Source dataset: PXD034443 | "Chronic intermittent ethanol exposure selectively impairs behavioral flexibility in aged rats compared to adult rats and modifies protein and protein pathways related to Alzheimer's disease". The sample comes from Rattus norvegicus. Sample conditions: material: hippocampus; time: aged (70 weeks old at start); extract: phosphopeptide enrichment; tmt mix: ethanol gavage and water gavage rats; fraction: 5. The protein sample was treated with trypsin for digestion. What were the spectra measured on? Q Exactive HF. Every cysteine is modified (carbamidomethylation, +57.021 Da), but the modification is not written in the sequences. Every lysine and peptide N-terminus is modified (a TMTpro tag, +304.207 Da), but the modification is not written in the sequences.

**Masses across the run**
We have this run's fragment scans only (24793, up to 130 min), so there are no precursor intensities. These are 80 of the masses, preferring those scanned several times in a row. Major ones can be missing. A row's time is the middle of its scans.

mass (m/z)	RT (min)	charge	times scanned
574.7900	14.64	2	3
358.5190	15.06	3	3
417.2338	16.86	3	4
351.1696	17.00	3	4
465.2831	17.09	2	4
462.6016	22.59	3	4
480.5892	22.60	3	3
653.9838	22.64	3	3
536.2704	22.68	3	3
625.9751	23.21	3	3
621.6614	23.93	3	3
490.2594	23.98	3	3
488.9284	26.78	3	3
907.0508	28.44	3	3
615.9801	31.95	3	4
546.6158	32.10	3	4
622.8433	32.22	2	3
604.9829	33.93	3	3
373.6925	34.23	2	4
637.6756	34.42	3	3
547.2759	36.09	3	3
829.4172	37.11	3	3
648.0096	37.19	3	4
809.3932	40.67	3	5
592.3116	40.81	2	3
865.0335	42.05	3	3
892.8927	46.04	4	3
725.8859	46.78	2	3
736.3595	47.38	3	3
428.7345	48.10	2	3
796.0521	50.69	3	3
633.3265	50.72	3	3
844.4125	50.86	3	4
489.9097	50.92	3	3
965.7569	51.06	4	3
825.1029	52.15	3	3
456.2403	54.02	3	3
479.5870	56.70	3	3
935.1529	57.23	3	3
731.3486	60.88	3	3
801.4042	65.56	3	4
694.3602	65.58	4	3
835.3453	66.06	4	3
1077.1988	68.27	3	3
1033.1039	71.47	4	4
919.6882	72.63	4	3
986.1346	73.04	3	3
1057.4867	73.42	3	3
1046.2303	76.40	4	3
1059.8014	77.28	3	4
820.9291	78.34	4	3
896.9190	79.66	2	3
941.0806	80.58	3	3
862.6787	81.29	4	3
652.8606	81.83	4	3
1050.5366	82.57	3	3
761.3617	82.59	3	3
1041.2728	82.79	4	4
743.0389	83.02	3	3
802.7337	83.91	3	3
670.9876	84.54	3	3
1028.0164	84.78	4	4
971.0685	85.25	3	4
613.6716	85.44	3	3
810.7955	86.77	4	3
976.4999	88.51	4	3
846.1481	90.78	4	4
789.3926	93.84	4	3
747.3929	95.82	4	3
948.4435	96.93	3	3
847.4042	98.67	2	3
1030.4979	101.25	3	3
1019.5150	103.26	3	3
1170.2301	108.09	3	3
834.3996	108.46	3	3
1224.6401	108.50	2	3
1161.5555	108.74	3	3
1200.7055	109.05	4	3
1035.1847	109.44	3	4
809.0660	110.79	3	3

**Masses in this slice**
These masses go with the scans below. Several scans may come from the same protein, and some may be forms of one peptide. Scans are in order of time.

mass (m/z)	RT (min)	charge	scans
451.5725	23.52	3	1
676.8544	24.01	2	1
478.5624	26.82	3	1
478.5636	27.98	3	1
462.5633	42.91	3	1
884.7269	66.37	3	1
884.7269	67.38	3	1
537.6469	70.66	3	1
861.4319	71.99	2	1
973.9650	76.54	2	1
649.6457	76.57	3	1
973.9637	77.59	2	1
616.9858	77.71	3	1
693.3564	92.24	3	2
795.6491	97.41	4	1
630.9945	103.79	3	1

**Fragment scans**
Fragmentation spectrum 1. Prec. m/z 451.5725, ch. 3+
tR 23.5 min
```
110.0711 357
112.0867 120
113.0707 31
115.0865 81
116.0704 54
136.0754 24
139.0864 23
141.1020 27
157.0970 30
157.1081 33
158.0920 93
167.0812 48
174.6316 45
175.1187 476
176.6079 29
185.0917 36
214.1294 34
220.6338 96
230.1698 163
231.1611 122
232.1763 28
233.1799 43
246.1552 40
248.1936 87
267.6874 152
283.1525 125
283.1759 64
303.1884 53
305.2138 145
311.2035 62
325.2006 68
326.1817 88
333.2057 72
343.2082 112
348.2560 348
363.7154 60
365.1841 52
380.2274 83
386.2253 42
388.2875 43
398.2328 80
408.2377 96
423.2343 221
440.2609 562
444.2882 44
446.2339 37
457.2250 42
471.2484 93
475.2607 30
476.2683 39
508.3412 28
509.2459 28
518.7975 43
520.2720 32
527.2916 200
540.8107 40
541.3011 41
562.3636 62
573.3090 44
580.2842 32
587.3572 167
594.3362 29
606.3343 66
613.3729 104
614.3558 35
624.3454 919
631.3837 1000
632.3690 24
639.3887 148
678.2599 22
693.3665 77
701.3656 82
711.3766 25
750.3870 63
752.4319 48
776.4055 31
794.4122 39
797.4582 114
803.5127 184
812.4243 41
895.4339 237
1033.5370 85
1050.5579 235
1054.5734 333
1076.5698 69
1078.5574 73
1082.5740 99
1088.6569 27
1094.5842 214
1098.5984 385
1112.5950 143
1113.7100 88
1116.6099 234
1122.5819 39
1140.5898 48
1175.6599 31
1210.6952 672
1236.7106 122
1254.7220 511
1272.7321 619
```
Ion assignments:
175.1187: y1
246.1552: y2
343.2082: y3
440.2609: y4
220.6338: y4++
527.2916: y5
624.3454: y6
231.1611: b1++
562.3636: b2
365.1841: b3++
457.2250: b5++
157.1081: y1-H2O
158.0920: y1-NH3
325.2006: y3-H2O
326.1817: y3-NH3
423.2343: y4-NH3
606.3343: y6-H2O
693.3665: y7-H3PO4
794.4122: y8-H3PO4
631.3837: b3-H3PO4
895.4339: b5-H2O
408.2377: b5-H3PO4++
540.8107: b8-H3PO4++
701.3656: a3
112.0867: imm. R-NH3
305.2138: cleaved tag
Interpretation: RTS[Phospho]PSPPAR
Match confidence: secure
Other candidates: none

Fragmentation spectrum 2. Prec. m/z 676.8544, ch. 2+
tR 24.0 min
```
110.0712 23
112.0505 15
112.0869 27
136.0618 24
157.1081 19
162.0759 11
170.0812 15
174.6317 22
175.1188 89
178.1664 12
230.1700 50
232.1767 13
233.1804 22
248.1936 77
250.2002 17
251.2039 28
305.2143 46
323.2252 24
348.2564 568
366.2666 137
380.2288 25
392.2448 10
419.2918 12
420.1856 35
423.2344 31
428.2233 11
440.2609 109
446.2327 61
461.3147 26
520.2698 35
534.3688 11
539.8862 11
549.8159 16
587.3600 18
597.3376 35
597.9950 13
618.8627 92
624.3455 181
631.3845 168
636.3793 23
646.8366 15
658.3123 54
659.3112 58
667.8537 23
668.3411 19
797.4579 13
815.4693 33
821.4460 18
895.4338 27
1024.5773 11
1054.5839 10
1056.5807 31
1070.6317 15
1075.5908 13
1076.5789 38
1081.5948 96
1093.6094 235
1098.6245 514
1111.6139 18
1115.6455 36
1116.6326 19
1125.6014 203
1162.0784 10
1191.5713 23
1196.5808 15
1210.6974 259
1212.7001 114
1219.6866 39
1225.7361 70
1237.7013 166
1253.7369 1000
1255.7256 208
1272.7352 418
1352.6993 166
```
The same neutral mass as scan 1, at another charge and at about the same time. Recurring here: scan 1's y1, y4 and y6.
Ion assignments:
175.1188: y1
440.2609: y4
624.3455: y6
461.3147: b1
157.1081: y1-H2O
423.2344: y4-NH3
631.3845: b3-H3PO4
815.4693: b5-H3PO4
895.4338: b5-H2O
534.3688: a2
667.8537: p-H2O++
668.3411: p-NH3++
1352.6993: p
112.0869: imm. R-NH3
305.2143: cleaved tag
Interpretation: RTS[Phospho]PSPPAR
Match confidence: favoured
Other candidates: RT[Phospho]SPSPPAR [outside chance]

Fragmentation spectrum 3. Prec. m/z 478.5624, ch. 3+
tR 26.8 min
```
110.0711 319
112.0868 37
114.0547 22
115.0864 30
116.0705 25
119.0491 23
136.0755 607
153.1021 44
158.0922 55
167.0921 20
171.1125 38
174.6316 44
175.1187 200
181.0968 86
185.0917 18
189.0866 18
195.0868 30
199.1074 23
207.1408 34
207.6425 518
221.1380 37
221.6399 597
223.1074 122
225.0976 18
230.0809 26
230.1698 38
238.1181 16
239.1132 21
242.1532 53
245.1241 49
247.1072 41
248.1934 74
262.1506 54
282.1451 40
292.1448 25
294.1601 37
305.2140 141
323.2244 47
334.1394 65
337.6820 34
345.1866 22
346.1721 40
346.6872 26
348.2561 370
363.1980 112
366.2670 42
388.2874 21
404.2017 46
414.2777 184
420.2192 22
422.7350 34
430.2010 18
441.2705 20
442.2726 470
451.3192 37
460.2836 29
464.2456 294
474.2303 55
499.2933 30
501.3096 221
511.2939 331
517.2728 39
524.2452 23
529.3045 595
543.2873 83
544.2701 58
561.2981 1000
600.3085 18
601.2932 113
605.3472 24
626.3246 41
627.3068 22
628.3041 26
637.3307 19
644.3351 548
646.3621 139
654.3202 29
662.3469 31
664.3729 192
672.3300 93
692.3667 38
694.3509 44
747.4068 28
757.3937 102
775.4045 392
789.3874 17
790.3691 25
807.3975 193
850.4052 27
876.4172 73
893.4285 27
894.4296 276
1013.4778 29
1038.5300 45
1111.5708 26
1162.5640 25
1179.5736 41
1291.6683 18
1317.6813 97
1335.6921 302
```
Ion assignments:
175.1187: y1
262.1506: y2
363.1980: y3
464.2456: y4
561.2981: y5
442.2726: b1
221.6399: b1++
529.3045: b2
692.3667: b3
346.6872: b3++
158.0922: y1-NH3
245.1241: y2-NH3
345.1866: y3-H2O
346.1721: y3-NH3
543.2873: y5-H2O
544.2701: y5-NH3
644.3351: y6-H3PO4
807.3975: y7-H3PO4
404.2017: y7-H3PO4++
894.4296: y8-H3PO4
511.2939: b2-H2O
337.6820: b3-H2O++
775.4045: b4-H3PO4
414.2777: a1
501.3096: a2
664.3729: a3
171.1125: int(PT-CO)
181.0968: int(PT-H2O)
189.0866: int(TS)
199.1074: int(PT)
110.0711: imm. H
112.0868: imm. R-NH3
136.0755: imm. Y
305.2140: cleaved tag
Interpretation: HSYT[Phospho]PTTSR
Match confidence: secure
Other candidates: none

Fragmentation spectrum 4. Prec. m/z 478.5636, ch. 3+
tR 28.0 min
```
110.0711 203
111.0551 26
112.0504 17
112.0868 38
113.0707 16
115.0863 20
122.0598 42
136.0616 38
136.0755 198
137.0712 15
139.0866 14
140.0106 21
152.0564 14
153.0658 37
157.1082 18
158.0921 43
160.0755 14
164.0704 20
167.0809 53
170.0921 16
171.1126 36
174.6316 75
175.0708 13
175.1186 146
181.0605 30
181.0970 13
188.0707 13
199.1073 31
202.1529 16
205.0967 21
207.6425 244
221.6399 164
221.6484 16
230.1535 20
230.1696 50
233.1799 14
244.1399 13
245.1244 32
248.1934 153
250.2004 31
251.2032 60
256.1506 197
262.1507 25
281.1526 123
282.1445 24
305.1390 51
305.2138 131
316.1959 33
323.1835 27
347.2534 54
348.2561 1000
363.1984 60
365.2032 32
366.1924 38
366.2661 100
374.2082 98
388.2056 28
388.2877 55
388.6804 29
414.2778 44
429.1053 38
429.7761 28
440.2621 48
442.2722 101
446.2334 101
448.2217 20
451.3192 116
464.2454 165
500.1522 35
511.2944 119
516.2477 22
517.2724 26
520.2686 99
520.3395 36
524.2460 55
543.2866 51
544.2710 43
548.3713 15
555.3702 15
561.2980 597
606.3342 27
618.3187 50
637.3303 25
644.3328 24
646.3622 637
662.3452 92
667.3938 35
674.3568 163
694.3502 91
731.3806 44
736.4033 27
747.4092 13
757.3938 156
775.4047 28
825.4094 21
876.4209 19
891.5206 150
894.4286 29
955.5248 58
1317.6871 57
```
Same precursor as scan 3. A modification may sit on another residue here, which would move the fragments between the two sites. Shared peaks include scan 3's b1, b1++, y1, y2, y3, y4 and y5.
Ion assignments:
175.1186: y1
262.1507: y2
363.1984: y3
464.2454: y4
561.2980: y5
281.1526: y5++
662.3452: y6
825.4094: y7
442.2722: b1
221.6399: b1++
305.1390: b2++
157.1082: y1-H2O
158.0921: y1-NH3
244.1399: y2-H2O
245.1244: y2-NH3
446.2334: y4-H2O
543.2866: y5-H2O
544.2710: y5-NH3
644.3328: y6-H2O
894.4286: y8-H3PO4
511.2944: b2-H3PO4
256.1506: b2-H3PO4++
674.3568: b3-H3PO4
775.4047: b4-H3PO4
388.2056: b4-H3PO4++
414.2778: a1
110.0711: imm. H
112.0868: imm. R-NH3
136.0755: imm. Y
305.2138: cleaved tag
Interpretation: HS[Phospho]YTPTTSR
Match confidence: secure
Other candidates: none

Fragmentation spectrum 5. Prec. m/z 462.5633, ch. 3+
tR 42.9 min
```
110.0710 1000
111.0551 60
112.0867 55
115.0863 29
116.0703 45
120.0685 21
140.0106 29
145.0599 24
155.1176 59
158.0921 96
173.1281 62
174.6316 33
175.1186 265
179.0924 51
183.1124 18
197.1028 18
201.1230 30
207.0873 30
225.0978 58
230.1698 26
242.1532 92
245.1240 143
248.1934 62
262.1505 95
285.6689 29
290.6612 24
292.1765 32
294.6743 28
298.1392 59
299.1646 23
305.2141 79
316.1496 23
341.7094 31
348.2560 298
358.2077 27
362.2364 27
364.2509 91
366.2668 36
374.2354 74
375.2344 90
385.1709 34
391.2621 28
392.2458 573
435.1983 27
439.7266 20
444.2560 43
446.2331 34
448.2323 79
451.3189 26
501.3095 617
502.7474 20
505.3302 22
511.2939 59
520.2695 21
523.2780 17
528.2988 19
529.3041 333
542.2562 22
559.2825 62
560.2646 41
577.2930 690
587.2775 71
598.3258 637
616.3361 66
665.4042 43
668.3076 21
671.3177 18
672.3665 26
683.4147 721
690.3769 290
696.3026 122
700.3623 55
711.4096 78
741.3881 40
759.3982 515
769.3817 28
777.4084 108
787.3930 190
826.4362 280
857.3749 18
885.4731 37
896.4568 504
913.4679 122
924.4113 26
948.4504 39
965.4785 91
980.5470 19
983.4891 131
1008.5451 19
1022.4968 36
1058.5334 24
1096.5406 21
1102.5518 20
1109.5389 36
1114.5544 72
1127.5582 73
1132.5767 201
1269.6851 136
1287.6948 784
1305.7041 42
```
Ion assignments:
175.1186: y1
262.1505: y2
375.2344: y3
577.2930: y5
690.3769: y6
857.3749: y7
392.2458: b1
529.3041: b2
696.3026: b3
924.4113: b5
158.0921: y1-NH3
245.1240: y2-NH3
358.2077: y3-NH3
444.2560: y4-H2O
559.2825: y5-H2O
560.2646: y5-NH3
672.3665: y6-H2O
759.3982: y7-H3PO4
896.4568: y8-H3PO4
511.2939: b2-H2O
598.3258: b3-H3PO4
711.4096: b4-H3PO4
826.4362: b5-H3PO4
913.4679: b6-H3PO4
364.2509: a1
501.3095: a2
668.3076: a3
173.1281: int(SL-CO)
183.1124: int(SL-H2O)
201.1230: int(SL)
298.1392: int(LDS-H2O)
316.1496: int(LDS)
110.0710: imm. H
112.0867: imm. R-NH3
305.2141: cleaved tag
Interpretation: SHS[Phospho]LDSLSR
Match confidence: secure
Other candidates: none

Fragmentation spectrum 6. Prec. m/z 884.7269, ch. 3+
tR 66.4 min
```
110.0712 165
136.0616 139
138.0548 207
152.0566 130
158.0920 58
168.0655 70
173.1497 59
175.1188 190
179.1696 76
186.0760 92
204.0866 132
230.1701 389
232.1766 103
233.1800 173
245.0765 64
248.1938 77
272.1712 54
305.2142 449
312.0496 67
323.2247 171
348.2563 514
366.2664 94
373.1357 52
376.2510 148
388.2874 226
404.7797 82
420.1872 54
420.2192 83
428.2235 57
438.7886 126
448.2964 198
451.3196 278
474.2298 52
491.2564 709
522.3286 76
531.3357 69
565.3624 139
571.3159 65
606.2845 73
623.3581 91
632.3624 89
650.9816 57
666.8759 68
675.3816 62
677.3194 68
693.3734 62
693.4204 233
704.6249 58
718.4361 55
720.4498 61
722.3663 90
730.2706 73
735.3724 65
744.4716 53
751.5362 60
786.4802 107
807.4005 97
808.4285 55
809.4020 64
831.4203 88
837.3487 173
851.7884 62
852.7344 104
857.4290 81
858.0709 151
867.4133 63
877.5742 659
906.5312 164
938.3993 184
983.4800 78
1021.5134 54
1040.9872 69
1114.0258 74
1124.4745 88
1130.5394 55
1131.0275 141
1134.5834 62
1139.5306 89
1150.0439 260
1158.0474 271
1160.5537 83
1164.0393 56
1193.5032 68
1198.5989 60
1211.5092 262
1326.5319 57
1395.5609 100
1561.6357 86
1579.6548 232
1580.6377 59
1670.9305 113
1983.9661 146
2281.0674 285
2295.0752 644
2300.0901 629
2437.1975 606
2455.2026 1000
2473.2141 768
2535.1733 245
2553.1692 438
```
Ion assignments:
175.1188: y1
420.2192: y4
491.2564: y5
606.2845: y6
677.3194: y7
837.3487: y8
938.3993: y9
1124.4745: y10
1211.5092: y11
1326.5319: y12
376.2510: b1
404.7797: b2++
158.0920: y1-NH3
474.2298: y5-NH3
1193.5032: y11-H2O
1395.5609: y13-H2O
1579.6548: y15-H3PO4
877.5742: b3-H3PO4
571.3159: b5-H3PO4++
348.2563: a1
305.2142: cleaved tag
Interpretation: AKS[Phospho]PS[Phospho]SDSWTCADASTGR
Match confidence: outside chance
Other candidates: AKS[Phospho]PSS[Phospho]DSWTCADASTGR [outside chance]; AKSPS[Phospho]S[Phospho]DSWTCADASTGR [outside chance]; AKSPS[Phospho]SDS[Phospho]WTCADASTGR [outside chance]

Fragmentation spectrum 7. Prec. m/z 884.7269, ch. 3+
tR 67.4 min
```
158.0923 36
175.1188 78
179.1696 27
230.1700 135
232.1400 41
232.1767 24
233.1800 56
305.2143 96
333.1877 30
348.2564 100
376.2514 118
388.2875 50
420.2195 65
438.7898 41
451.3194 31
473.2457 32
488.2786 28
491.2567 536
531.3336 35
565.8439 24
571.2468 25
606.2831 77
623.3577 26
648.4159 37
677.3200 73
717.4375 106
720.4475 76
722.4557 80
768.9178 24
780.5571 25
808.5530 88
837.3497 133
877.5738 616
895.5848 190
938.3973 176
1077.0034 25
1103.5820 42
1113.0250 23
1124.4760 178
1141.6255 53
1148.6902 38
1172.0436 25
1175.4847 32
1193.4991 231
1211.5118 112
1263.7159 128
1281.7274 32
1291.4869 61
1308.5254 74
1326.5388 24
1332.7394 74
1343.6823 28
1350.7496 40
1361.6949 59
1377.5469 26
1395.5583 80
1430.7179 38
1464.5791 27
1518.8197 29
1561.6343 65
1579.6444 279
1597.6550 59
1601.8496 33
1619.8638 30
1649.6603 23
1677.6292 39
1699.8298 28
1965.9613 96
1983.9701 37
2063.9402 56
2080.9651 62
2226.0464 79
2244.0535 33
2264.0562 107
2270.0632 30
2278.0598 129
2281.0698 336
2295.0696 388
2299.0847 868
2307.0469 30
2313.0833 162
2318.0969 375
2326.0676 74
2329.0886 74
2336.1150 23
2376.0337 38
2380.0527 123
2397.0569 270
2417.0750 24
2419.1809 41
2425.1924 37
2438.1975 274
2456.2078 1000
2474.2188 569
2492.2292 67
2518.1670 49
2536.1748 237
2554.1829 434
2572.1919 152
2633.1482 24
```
Ion assignments:
175.1188: y1
232.1400: y2
333.1877: y3
420.2195: y4
491.2567: y5
606.2831: y6
677.3200: y7
837.3497: y8
938.3973: y9
1124.4760: y10
1291.4869: y11
1677.6292: y15
376.2514: b1
808.5530: b2
488.2786: b3++
1361.6949: b7
158.0923: y1-NH3
473.2457: y5-H2O
1193.4991: y11-H3PO4
1308.5254: y12-H3PO4
1395.5583: y13-H3PO4
1579.6444: y15-H3PO4
877.5738: b3-H3PO4
1141.6255: b5-H2O
531.3336: b5-H3PO4++
1148.6902: b6-H3PO4
1263.7159: b7-H3PO4
1343.6823: b7-H2O
1430.7179: b8-H3PO4
2063.9402: b13-H3PO4
348.2564: a1
780.5571: a2
305.2143: cleaved tag
Interpretation: AKS[Phospho]PSSDS[Phospho]WTCADASTGR
Match confidence: probable
Other candidates: none

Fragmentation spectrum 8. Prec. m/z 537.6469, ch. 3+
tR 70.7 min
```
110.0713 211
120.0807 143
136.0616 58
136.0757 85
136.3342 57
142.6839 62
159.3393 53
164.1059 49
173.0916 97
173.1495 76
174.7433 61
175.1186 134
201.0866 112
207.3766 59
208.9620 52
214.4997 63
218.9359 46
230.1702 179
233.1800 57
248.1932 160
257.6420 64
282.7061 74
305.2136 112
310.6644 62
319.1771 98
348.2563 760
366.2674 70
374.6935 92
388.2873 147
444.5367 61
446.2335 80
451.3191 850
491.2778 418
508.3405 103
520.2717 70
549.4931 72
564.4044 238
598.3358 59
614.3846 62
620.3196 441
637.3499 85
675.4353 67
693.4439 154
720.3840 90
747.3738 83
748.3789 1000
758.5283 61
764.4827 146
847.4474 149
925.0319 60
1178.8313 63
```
Ion assignments:
451.3191: y1
564.4044: y2
282.7061: y2++
693.4439: y3
764.4827: y4
491.2778: b2
620.3196: b3
748.3789: b4
847.4474: b5
675.4353: y3-H2O
720.3840: a4
173.0916: int(AE-CO)
201.0866: int(AE)
305.2136: cleaved tag
Interpretation: DAEQVAELK
Match confidence: secure
Other candidates: none

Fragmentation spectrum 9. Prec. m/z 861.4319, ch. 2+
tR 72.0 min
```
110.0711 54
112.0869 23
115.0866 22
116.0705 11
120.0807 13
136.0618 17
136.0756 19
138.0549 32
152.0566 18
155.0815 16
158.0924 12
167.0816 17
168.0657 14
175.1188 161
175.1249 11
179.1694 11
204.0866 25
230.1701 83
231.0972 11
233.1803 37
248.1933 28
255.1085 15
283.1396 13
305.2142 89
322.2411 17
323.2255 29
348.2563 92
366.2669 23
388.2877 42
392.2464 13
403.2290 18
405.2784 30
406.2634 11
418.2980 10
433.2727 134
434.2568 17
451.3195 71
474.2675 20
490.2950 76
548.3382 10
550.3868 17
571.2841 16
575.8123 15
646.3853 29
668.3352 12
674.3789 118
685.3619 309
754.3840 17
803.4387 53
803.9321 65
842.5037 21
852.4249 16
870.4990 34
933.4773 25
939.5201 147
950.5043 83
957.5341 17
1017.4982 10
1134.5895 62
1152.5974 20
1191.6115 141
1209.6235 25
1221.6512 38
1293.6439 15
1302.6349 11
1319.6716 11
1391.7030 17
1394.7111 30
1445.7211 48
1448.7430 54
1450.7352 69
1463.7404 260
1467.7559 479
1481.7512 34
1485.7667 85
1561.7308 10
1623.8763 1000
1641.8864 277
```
Ion assignments:
175.1188: y1
403.2290: y3
474.2675: y4
685.3619: y6
433.2727: b1
490.2950: b2
674.3789: b4
870.4990: b6
158.0924: y1-NH3
571.2841: y5-NH3
668.3352: y6-NH3
754.3840: y7-H3PO4
950.5043: y9-H3PO4
1134.5895: y11-H3PO4
1191.6115: y12-H3PO4
939.5201: b7-H3PO4
1221.6512: b10-H3PO4
405.2784: a1
646.3853: a4
842.5037: a6
852.4249: p-H2O++
283.1396: int(PNA)
112.0869: imm. R-NH3
305.2142: cleaved tag
Interpretation: QGPSPVS[Phospho]PNALDR
Match confidence: secure
Other candidates: none

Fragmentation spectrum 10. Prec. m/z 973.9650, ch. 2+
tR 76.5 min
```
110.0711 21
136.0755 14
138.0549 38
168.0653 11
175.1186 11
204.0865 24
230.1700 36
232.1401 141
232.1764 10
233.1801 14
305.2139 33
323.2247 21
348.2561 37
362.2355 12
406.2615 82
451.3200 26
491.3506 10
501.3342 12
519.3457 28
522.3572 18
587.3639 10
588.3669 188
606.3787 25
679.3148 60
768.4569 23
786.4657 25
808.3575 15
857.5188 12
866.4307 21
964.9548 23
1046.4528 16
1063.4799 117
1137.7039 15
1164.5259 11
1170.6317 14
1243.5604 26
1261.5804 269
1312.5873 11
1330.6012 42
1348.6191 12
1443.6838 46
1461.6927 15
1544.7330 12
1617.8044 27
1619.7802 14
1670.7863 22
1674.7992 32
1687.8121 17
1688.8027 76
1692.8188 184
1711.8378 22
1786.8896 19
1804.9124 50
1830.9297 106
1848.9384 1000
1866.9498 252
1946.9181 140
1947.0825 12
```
Ion assignments:
175.1186: y1
232.1401: y2
679.3148: y6
808.3575: y7
1063.4799: y10
1164.5259: y11
1261.5804: y12
406.2615: b1
519.3457: b2
1046.4528: y10-NH3
1243.5604: y12-H2O
1330.6012: y13-H3PO4
1443.6838: y14-H3PO4
501.3342: b2-H2O
588.3669: b3-H3PO4
786.4657: b5-H3PO4
866.4307: b5-H2O
1170.6317: b9-H3PO4
1617.8044: b13-H3PO4
491.3506: a2
964.9548: p-H2O++
1946.9181: p
305.2139: cleaved tag
Interpretation: TLS[Phospho]PTPSAEGFQDGR
Match confidence: secure
Other candidates: none

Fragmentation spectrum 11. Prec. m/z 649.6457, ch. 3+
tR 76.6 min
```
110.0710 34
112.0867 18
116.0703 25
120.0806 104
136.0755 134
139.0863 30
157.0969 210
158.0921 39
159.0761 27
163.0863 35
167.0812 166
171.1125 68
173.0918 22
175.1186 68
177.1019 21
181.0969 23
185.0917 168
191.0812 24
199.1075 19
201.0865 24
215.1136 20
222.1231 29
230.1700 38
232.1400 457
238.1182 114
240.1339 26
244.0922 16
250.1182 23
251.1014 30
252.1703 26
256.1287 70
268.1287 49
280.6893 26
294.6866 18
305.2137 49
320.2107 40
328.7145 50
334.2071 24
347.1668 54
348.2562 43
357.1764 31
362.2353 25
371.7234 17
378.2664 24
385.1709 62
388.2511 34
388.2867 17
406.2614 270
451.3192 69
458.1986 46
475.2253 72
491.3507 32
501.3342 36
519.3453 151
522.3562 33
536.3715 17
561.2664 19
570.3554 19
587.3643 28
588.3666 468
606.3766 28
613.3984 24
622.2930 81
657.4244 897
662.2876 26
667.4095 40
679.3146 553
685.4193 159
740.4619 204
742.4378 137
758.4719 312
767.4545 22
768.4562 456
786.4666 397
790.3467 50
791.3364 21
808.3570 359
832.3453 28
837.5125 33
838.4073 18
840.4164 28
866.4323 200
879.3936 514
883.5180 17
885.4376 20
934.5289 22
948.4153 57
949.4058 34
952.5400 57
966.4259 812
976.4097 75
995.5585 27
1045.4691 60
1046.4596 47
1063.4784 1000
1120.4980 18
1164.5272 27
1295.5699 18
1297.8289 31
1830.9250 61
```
The same neutral mass as scan 10, at another charge and at about the same time. Shared peaks include that scan's b1, b2, y1, y2, y6, y7, y10 and y11.
Ion assignments:
175.1186: y1
232.1400: y2
347.1668: y3
475.2253: y4
238.1182: y4++
622.2930: y5
679.3146: y6
808.3570: y7
879.3936: y8
966.4259: y9
1063.4784: y10
1164.5272: y11
406.2614: b1
519.3453: b2
158.0921: y1-NH3
215.1136: y2-NH3
458.1986: y4-NH3
662.2876: y6-NH3
790.3467: y7-H2O
791.3364: y7-NH3
948.4153: y9-H2O
949.4058: y9-NH3
1045.4691: y10-H2O
1046.4596: y10-NH3
501.3342: b2-H2O
588.3666: b3-H3PO4
685.4193: b4-H3PO4
786.4666: b5-H3PO4
866.4323: b5-H2O
883.5180: b6-H3PO4
378.2664: a1
491.3507: a2
157.0969: int(PS-CO)
159.0761: int(SA)
167.0812: int(PS-H2O)
171.1125: int(PT-CO)
173.0918: int(AE-CO)
181.0969: int(PT-H2O)
185.0917: int(PS)
199.1075: int(PT)
201.0865: int(AE)
244.0922: int(QD)
256.1287: int(PSA)
357.1764: int(TPSA)
385.1709: int(PSAE)
112.0867: imm. R-NH3
120.0806: imm. F
305.2137: cleaved tag
Interpretation: TLS[Phospho]PTPSAEGFQDGR
Match confidence: secure
Other candidates: none

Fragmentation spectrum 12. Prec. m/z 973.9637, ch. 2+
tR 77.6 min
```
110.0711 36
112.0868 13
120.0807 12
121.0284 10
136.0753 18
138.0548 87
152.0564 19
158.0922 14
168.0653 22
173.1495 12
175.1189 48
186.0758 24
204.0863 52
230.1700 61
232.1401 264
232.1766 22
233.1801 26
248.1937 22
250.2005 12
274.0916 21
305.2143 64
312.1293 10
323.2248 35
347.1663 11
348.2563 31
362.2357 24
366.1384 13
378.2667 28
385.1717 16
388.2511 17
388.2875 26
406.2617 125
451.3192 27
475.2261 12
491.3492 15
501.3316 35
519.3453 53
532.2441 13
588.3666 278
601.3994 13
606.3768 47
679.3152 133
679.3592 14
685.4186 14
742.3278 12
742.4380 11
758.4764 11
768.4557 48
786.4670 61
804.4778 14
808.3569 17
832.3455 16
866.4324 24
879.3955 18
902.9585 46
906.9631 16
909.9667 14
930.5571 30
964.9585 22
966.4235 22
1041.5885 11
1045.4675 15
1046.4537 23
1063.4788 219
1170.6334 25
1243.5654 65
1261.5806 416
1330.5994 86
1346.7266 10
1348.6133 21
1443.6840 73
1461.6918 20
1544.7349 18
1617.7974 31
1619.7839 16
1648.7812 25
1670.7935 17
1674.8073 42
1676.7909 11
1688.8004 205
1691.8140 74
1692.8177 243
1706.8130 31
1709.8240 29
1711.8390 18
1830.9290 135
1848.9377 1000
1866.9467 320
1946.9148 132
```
The same neutral mass as scan 11, in a different charge state. Shared peaks include scan 11's y2, y3, y4, y6, y7, y8, y9 and y10.
Ion assignments:
175.1189: y1
232.1401: y2
347.1663: y3
475.2261: y4
679.3152: y6
808.3569: y7
879.3955: y8
966.4235: y9
1063.4788: y10
532.2441: y10++
1261.5806: y12
406.2617: b1
519.3453: b2
158.0922: y1-NH3
1045.4675: y10-H2O
1046.4537: y10-NH3
1243.5654: y12-H2O
1330.5994: y13-H3PO4
1443.6840: y14-H3PO4
501.3316: b2-H2O
588.3666: b3-H3PO4
685.4186: b4-H3PO4
786.4670: b5-H3PO4
866.4324: b5-H2O
1041.5885: b8-H3PO4
1170.6334: b9-H3PO4
1617.7974: b13-H3PO4
378.2667: a1
491.3492: a2
964.9585: p-H2O++
1946.9148: p
385.1717: int(PSAE)
112.0868: imm. R-NH3
120.0807: imm. F
305.2143: cleaved tag
Interpretation: TLS[Phospho]PTPSAEGFQDGR
Match confidence: probable
Other candidates: TLSPT[Phospho]PSAEGFQDGR [outside chance]

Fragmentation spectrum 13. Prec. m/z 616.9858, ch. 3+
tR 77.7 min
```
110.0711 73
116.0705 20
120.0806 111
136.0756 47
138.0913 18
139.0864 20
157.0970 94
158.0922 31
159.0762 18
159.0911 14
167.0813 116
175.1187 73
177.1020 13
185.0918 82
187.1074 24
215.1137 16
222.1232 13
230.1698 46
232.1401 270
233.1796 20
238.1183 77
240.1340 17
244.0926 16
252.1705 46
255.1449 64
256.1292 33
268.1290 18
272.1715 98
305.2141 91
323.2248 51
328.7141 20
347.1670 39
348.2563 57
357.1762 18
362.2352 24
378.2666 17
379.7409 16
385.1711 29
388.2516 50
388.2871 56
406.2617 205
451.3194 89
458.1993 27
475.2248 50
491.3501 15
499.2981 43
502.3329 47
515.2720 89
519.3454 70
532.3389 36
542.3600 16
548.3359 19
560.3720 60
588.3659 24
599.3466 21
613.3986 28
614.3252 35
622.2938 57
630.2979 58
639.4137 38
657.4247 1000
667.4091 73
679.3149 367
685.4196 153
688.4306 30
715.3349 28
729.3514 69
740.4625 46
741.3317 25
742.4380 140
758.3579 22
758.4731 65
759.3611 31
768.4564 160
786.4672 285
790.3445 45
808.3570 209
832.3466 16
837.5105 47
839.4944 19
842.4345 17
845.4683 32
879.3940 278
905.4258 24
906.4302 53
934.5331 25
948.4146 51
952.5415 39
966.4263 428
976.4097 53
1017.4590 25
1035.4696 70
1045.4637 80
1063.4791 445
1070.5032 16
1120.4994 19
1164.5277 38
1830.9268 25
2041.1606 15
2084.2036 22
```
Against scan 12, this peptide measures about 97.98 Da lighter. The peaks in common include that scan's y2, y3, y4, y6, y7, y8, y9 and y10.
Ion assignments:
175.1187: y1
232.1401: y2
347.1670: y3
475.2248: y4
238.1183: y4++
622.2938: y5
679.3149: y6
808.3570: y7
879.3940: y8
966.4263: y9
1063.4791: y10
1164.5277: y11
406.2617: b1
519.3454: b2
588.3659: b3
685.4196: b4
786.4672: b5
158.0922: y1-NH3
215.1137: y2-NH3
458.1993: y4-NH3
790.3445: y7-H2O
948.4146: y9-H2O
1045.4637: y10-H2O
667.4091: b4-H2O
768.4564: b5-H2O
952.5415: b7-H2O
378.2666: a1
491.3501: a2
560.3720: a3
657.4247: a4
758.4731: a5
139.0864: int(S[Dehydrated]P-CO)
157.0970: int(PS-CO)
159.0762: int(SA)
167.0813: int(S[Dehydrated]P)
185.0918: int(PS)
244.0926: int(QD)
256.1292: int(PSA)
268.1290: int(S[Dehydrated]PT)
357.1762: int(TPSA)
385.1711: int(PSAE)
120.0806: imm. F
305.2141: cleaved tag
Interpretation: TLS[Dehydrated]PTPSAEGFQDGR
Match confidence: probable
Other candidates: none

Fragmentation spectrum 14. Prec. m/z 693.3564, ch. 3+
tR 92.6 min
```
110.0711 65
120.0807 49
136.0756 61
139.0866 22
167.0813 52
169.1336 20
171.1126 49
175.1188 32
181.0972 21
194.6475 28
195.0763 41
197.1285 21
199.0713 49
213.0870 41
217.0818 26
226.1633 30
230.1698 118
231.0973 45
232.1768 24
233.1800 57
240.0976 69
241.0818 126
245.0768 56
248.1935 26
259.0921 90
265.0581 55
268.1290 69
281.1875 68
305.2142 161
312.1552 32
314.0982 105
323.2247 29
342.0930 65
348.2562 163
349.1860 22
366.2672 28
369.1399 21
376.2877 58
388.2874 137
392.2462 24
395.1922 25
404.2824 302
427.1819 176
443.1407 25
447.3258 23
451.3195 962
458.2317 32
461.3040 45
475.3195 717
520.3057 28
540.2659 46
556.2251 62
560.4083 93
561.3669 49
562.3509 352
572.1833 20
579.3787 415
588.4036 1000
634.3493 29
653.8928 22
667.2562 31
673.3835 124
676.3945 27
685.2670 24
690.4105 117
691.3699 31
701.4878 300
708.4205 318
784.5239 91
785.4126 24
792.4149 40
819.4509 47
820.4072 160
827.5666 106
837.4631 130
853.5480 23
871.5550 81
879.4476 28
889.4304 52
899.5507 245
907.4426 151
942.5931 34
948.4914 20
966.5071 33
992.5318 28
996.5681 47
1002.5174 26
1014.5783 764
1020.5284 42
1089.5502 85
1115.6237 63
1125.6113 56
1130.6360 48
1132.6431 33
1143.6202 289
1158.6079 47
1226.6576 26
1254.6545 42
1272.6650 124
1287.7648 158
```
Ion assignments:
451.3195: y1
226.1633: y1++
579.3787: y2
708.4205: y3
837.4631: y4
966.5071: y5
404.2824: b1
475.3195: b2
588.4036: b3
701.4878: b4
561.3669: y2-H2O
562.3509: y2-NH3
690.4105: y3-H2O
819.4509: y4-H2O
948.4914: y5-H2O
784.5239: b5-H3PO4
899.5507: b6-H3PO4
1014.5783: b7-H3PO4
1143.6202: b8-H3PO4
1272.6650: b9-H3PO4
376.2877: a1
447.3258: a2
560.4083: a3
217.0818: int(DE-CO)
231.0973: int(EE-CO)
241.0818: int(EE-H2O)
245.0768: int(DE)
259.0921: int(EE)
305.2142: cleaved tag
Interpretation: VAILT[Phospho]DDEEEQK
Match confidence: secure
Other candidates: none

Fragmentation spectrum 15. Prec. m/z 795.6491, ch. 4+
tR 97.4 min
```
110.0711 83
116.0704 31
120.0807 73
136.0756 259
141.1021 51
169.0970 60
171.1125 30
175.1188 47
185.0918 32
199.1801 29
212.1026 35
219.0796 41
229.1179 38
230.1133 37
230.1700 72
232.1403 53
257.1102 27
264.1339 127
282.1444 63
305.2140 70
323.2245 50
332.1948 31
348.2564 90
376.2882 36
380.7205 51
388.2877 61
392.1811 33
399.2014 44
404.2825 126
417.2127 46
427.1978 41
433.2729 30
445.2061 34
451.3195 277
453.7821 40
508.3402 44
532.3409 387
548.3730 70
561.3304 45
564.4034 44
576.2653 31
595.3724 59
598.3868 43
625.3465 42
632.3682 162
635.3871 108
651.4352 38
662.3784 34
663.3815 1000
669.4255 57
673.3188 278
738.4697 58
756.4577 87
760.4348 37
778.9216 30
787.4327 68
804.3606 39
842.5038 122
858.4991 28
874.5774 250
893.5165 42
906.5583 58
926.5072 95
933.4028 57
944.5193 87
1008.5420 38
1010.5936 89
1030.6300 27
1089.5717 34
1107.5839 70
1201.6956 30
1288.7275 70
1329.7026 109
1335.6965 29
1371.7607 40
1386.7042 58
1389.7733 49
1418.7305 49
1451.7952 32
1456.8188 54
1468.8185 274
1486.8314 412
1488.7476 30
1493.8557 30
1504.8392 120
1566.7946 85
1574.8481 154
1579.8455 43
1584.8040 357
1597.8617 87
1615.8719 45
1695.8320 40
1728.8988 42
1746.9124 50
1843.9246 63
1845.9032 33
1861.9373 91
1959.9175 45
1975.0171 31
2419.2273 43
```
Ion assignments:
175.1188: y1
232.1403: y2
874.5774: y5
1386.7042: y10
1584.8040: y12
1959.9175: y15
404.2825: b1
532.3409: b2
663.3815: b3
760.4348: b4
944.5193: b6
1107.5839: b7
1335.6965: b9
1030.6300: y7-H3PO4
1201.6956: y9-H3PO4
1288.7275: y10-H3PO4
1389.7733: y11-H3PO4
1486.8314: y12-H3PO4
1566.7946: y12-H2O
1615.8719: y13-H3PO4
1695.8320: y13-H2O
1746.9124: y14-H3PO4
1861.9373: y15-H3PO4
1975.0171: y16-H3PO4
2419.2273: y20-H3PO4
926.5072: b6-H2O
1089.5717: b7-H2O
376.2882: a1
635.3871: a3
185.0918: int(PS)
229.1179: int(LD)
264.1339: int(PPS-H2O)
282.1444: int(PPS)
392.1811: int(YLD)
445.2061: int(PPSY)
576.2653: int(PSYLD)
673.3188: int(PPSYLD)
136.0756: imm. Y
305.2140: cleaved tag
Interpretation: VQMPPSYLDMEPTSGNSS[Phospho]PIKGR
Match confidence: favoured
Other candidates: VQMPPSYLDMEPTSGNS[Phospho]SPIKGR [outside chance]

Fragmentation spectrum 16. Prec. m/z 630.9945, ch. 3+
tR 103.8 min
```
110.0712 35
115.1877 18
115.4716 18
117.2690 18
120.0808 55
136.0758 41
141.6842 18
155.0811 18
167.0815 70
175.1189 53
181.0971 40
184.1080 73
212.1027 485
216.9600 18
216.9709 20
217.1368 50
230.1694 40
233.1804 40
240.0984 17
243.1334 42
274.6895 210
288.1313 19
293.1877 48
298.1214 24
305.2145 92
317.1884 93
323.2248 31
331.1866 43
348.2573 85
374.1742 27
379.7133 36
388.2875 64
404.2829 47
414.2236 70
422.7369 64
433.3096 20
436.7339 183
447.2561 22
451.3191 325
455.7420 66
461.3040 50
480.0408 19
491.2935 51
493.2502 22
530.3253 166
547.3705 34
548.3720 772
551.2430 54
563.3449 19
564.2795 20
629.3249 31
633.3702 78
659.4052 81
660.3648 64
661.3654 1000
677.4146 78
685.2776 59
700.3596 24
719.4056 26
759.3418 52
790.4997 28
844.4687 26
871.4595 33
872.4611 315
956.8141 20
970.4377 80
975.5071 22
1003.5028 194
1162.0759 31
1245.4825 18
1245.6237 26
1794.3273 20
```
Ion assignments:
451.3191: y1
548.3720: y2
274.6895: y2++
677.4146: y3
790.4997: y4
461.3040: b2
759.3418: b4
970.4377: b6
659.4052: y3-H2O
530.3253: b3-H3PO4
661.3654: b4-H3PO4
872.4611: b6-H3PO4
1003.5028: b7-H3PO4
1245.6237: b9-H3PO4
433.3096: a2
184.1080: int(PN-CO)
212.1027: int(PN)
243.1334: int(LE)
374.1742: int(MLE)
305.2145: cleaved tag
Interpretation: GVS[Phospho]MPNMLEPK
Match confidence: secure
Other candidates: none

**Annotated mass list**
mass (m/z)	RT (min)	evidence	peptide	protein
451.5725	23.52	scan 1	RTS[Phospho]PSPPAR	Ccdc177
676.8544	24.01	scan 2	RTS[Phospho]PSPPAR (site uncertain)	Ccdc177
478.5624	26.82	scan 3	HSYT[Phospho]PTTSR	Ablim1
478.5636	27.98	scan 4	HS[Phospho]YTPTTSR	Ablim1
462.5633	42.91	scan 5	SHS[Phospho]LDSLSR	Ccdc177
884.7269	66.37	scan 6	AKS[Phospho]PS[Phospho]SDSWTCADASTGR (site uncertain)	Arfgap1
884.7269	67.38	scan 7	AKS[Phospho]PSSDS[Phospho]WTCADASTGR	Arfgap1
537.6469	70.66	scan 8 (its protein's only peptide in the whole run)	DAEQVAELK	Uso1 (rests on one peptide)
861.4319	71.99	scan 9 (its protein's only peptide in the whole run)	QGPSPVS[Phospho]PNALDR	Dab2ip (rests on one peptide)
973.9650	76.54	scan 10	TLS[Phospho]PTPSAEGFQDGR	Ablim1
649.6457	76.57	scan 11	TLS[Phospho]PTPSAEGFQDGR	Ablim1
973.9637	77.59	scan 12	TLS[Phospho]PTPSAEGFQDGR (site uncertain)	Ablim1
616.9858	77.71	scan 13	TLS[Dehydrated]PTPSAEGFQDGR	Ablim1
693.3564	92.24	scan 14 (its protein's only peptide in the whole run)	VAILT[Phospho]DDEEEQK	Mfsd6 (rests on one peptide)
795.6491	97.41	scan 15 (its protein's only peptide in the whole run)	VQMPPSYLDMEPTSGNSS[Phospho]PIKGR (site uncertain)	Dop1b (rests on one peptide)
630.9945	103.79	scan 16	GVS[Phospho]MPNMLEPK	Ablim1

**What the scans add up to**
- Scans 1, 2 and 5: 2 peptides of Coiled-coil domain containing 177 (Ccdc177, D4A8V2). These scans cover residues 203-211 and 225-233 of its 702 residues.
- Scans 3, 4, 10, 11, 12, 13 and 16: 3 peptides of Actin-binding LIM protein 1 (Ablim1, A0A8I5Y6A1). These scans cover residues 500-514, 535-543 and 815-825 of its 889 residues.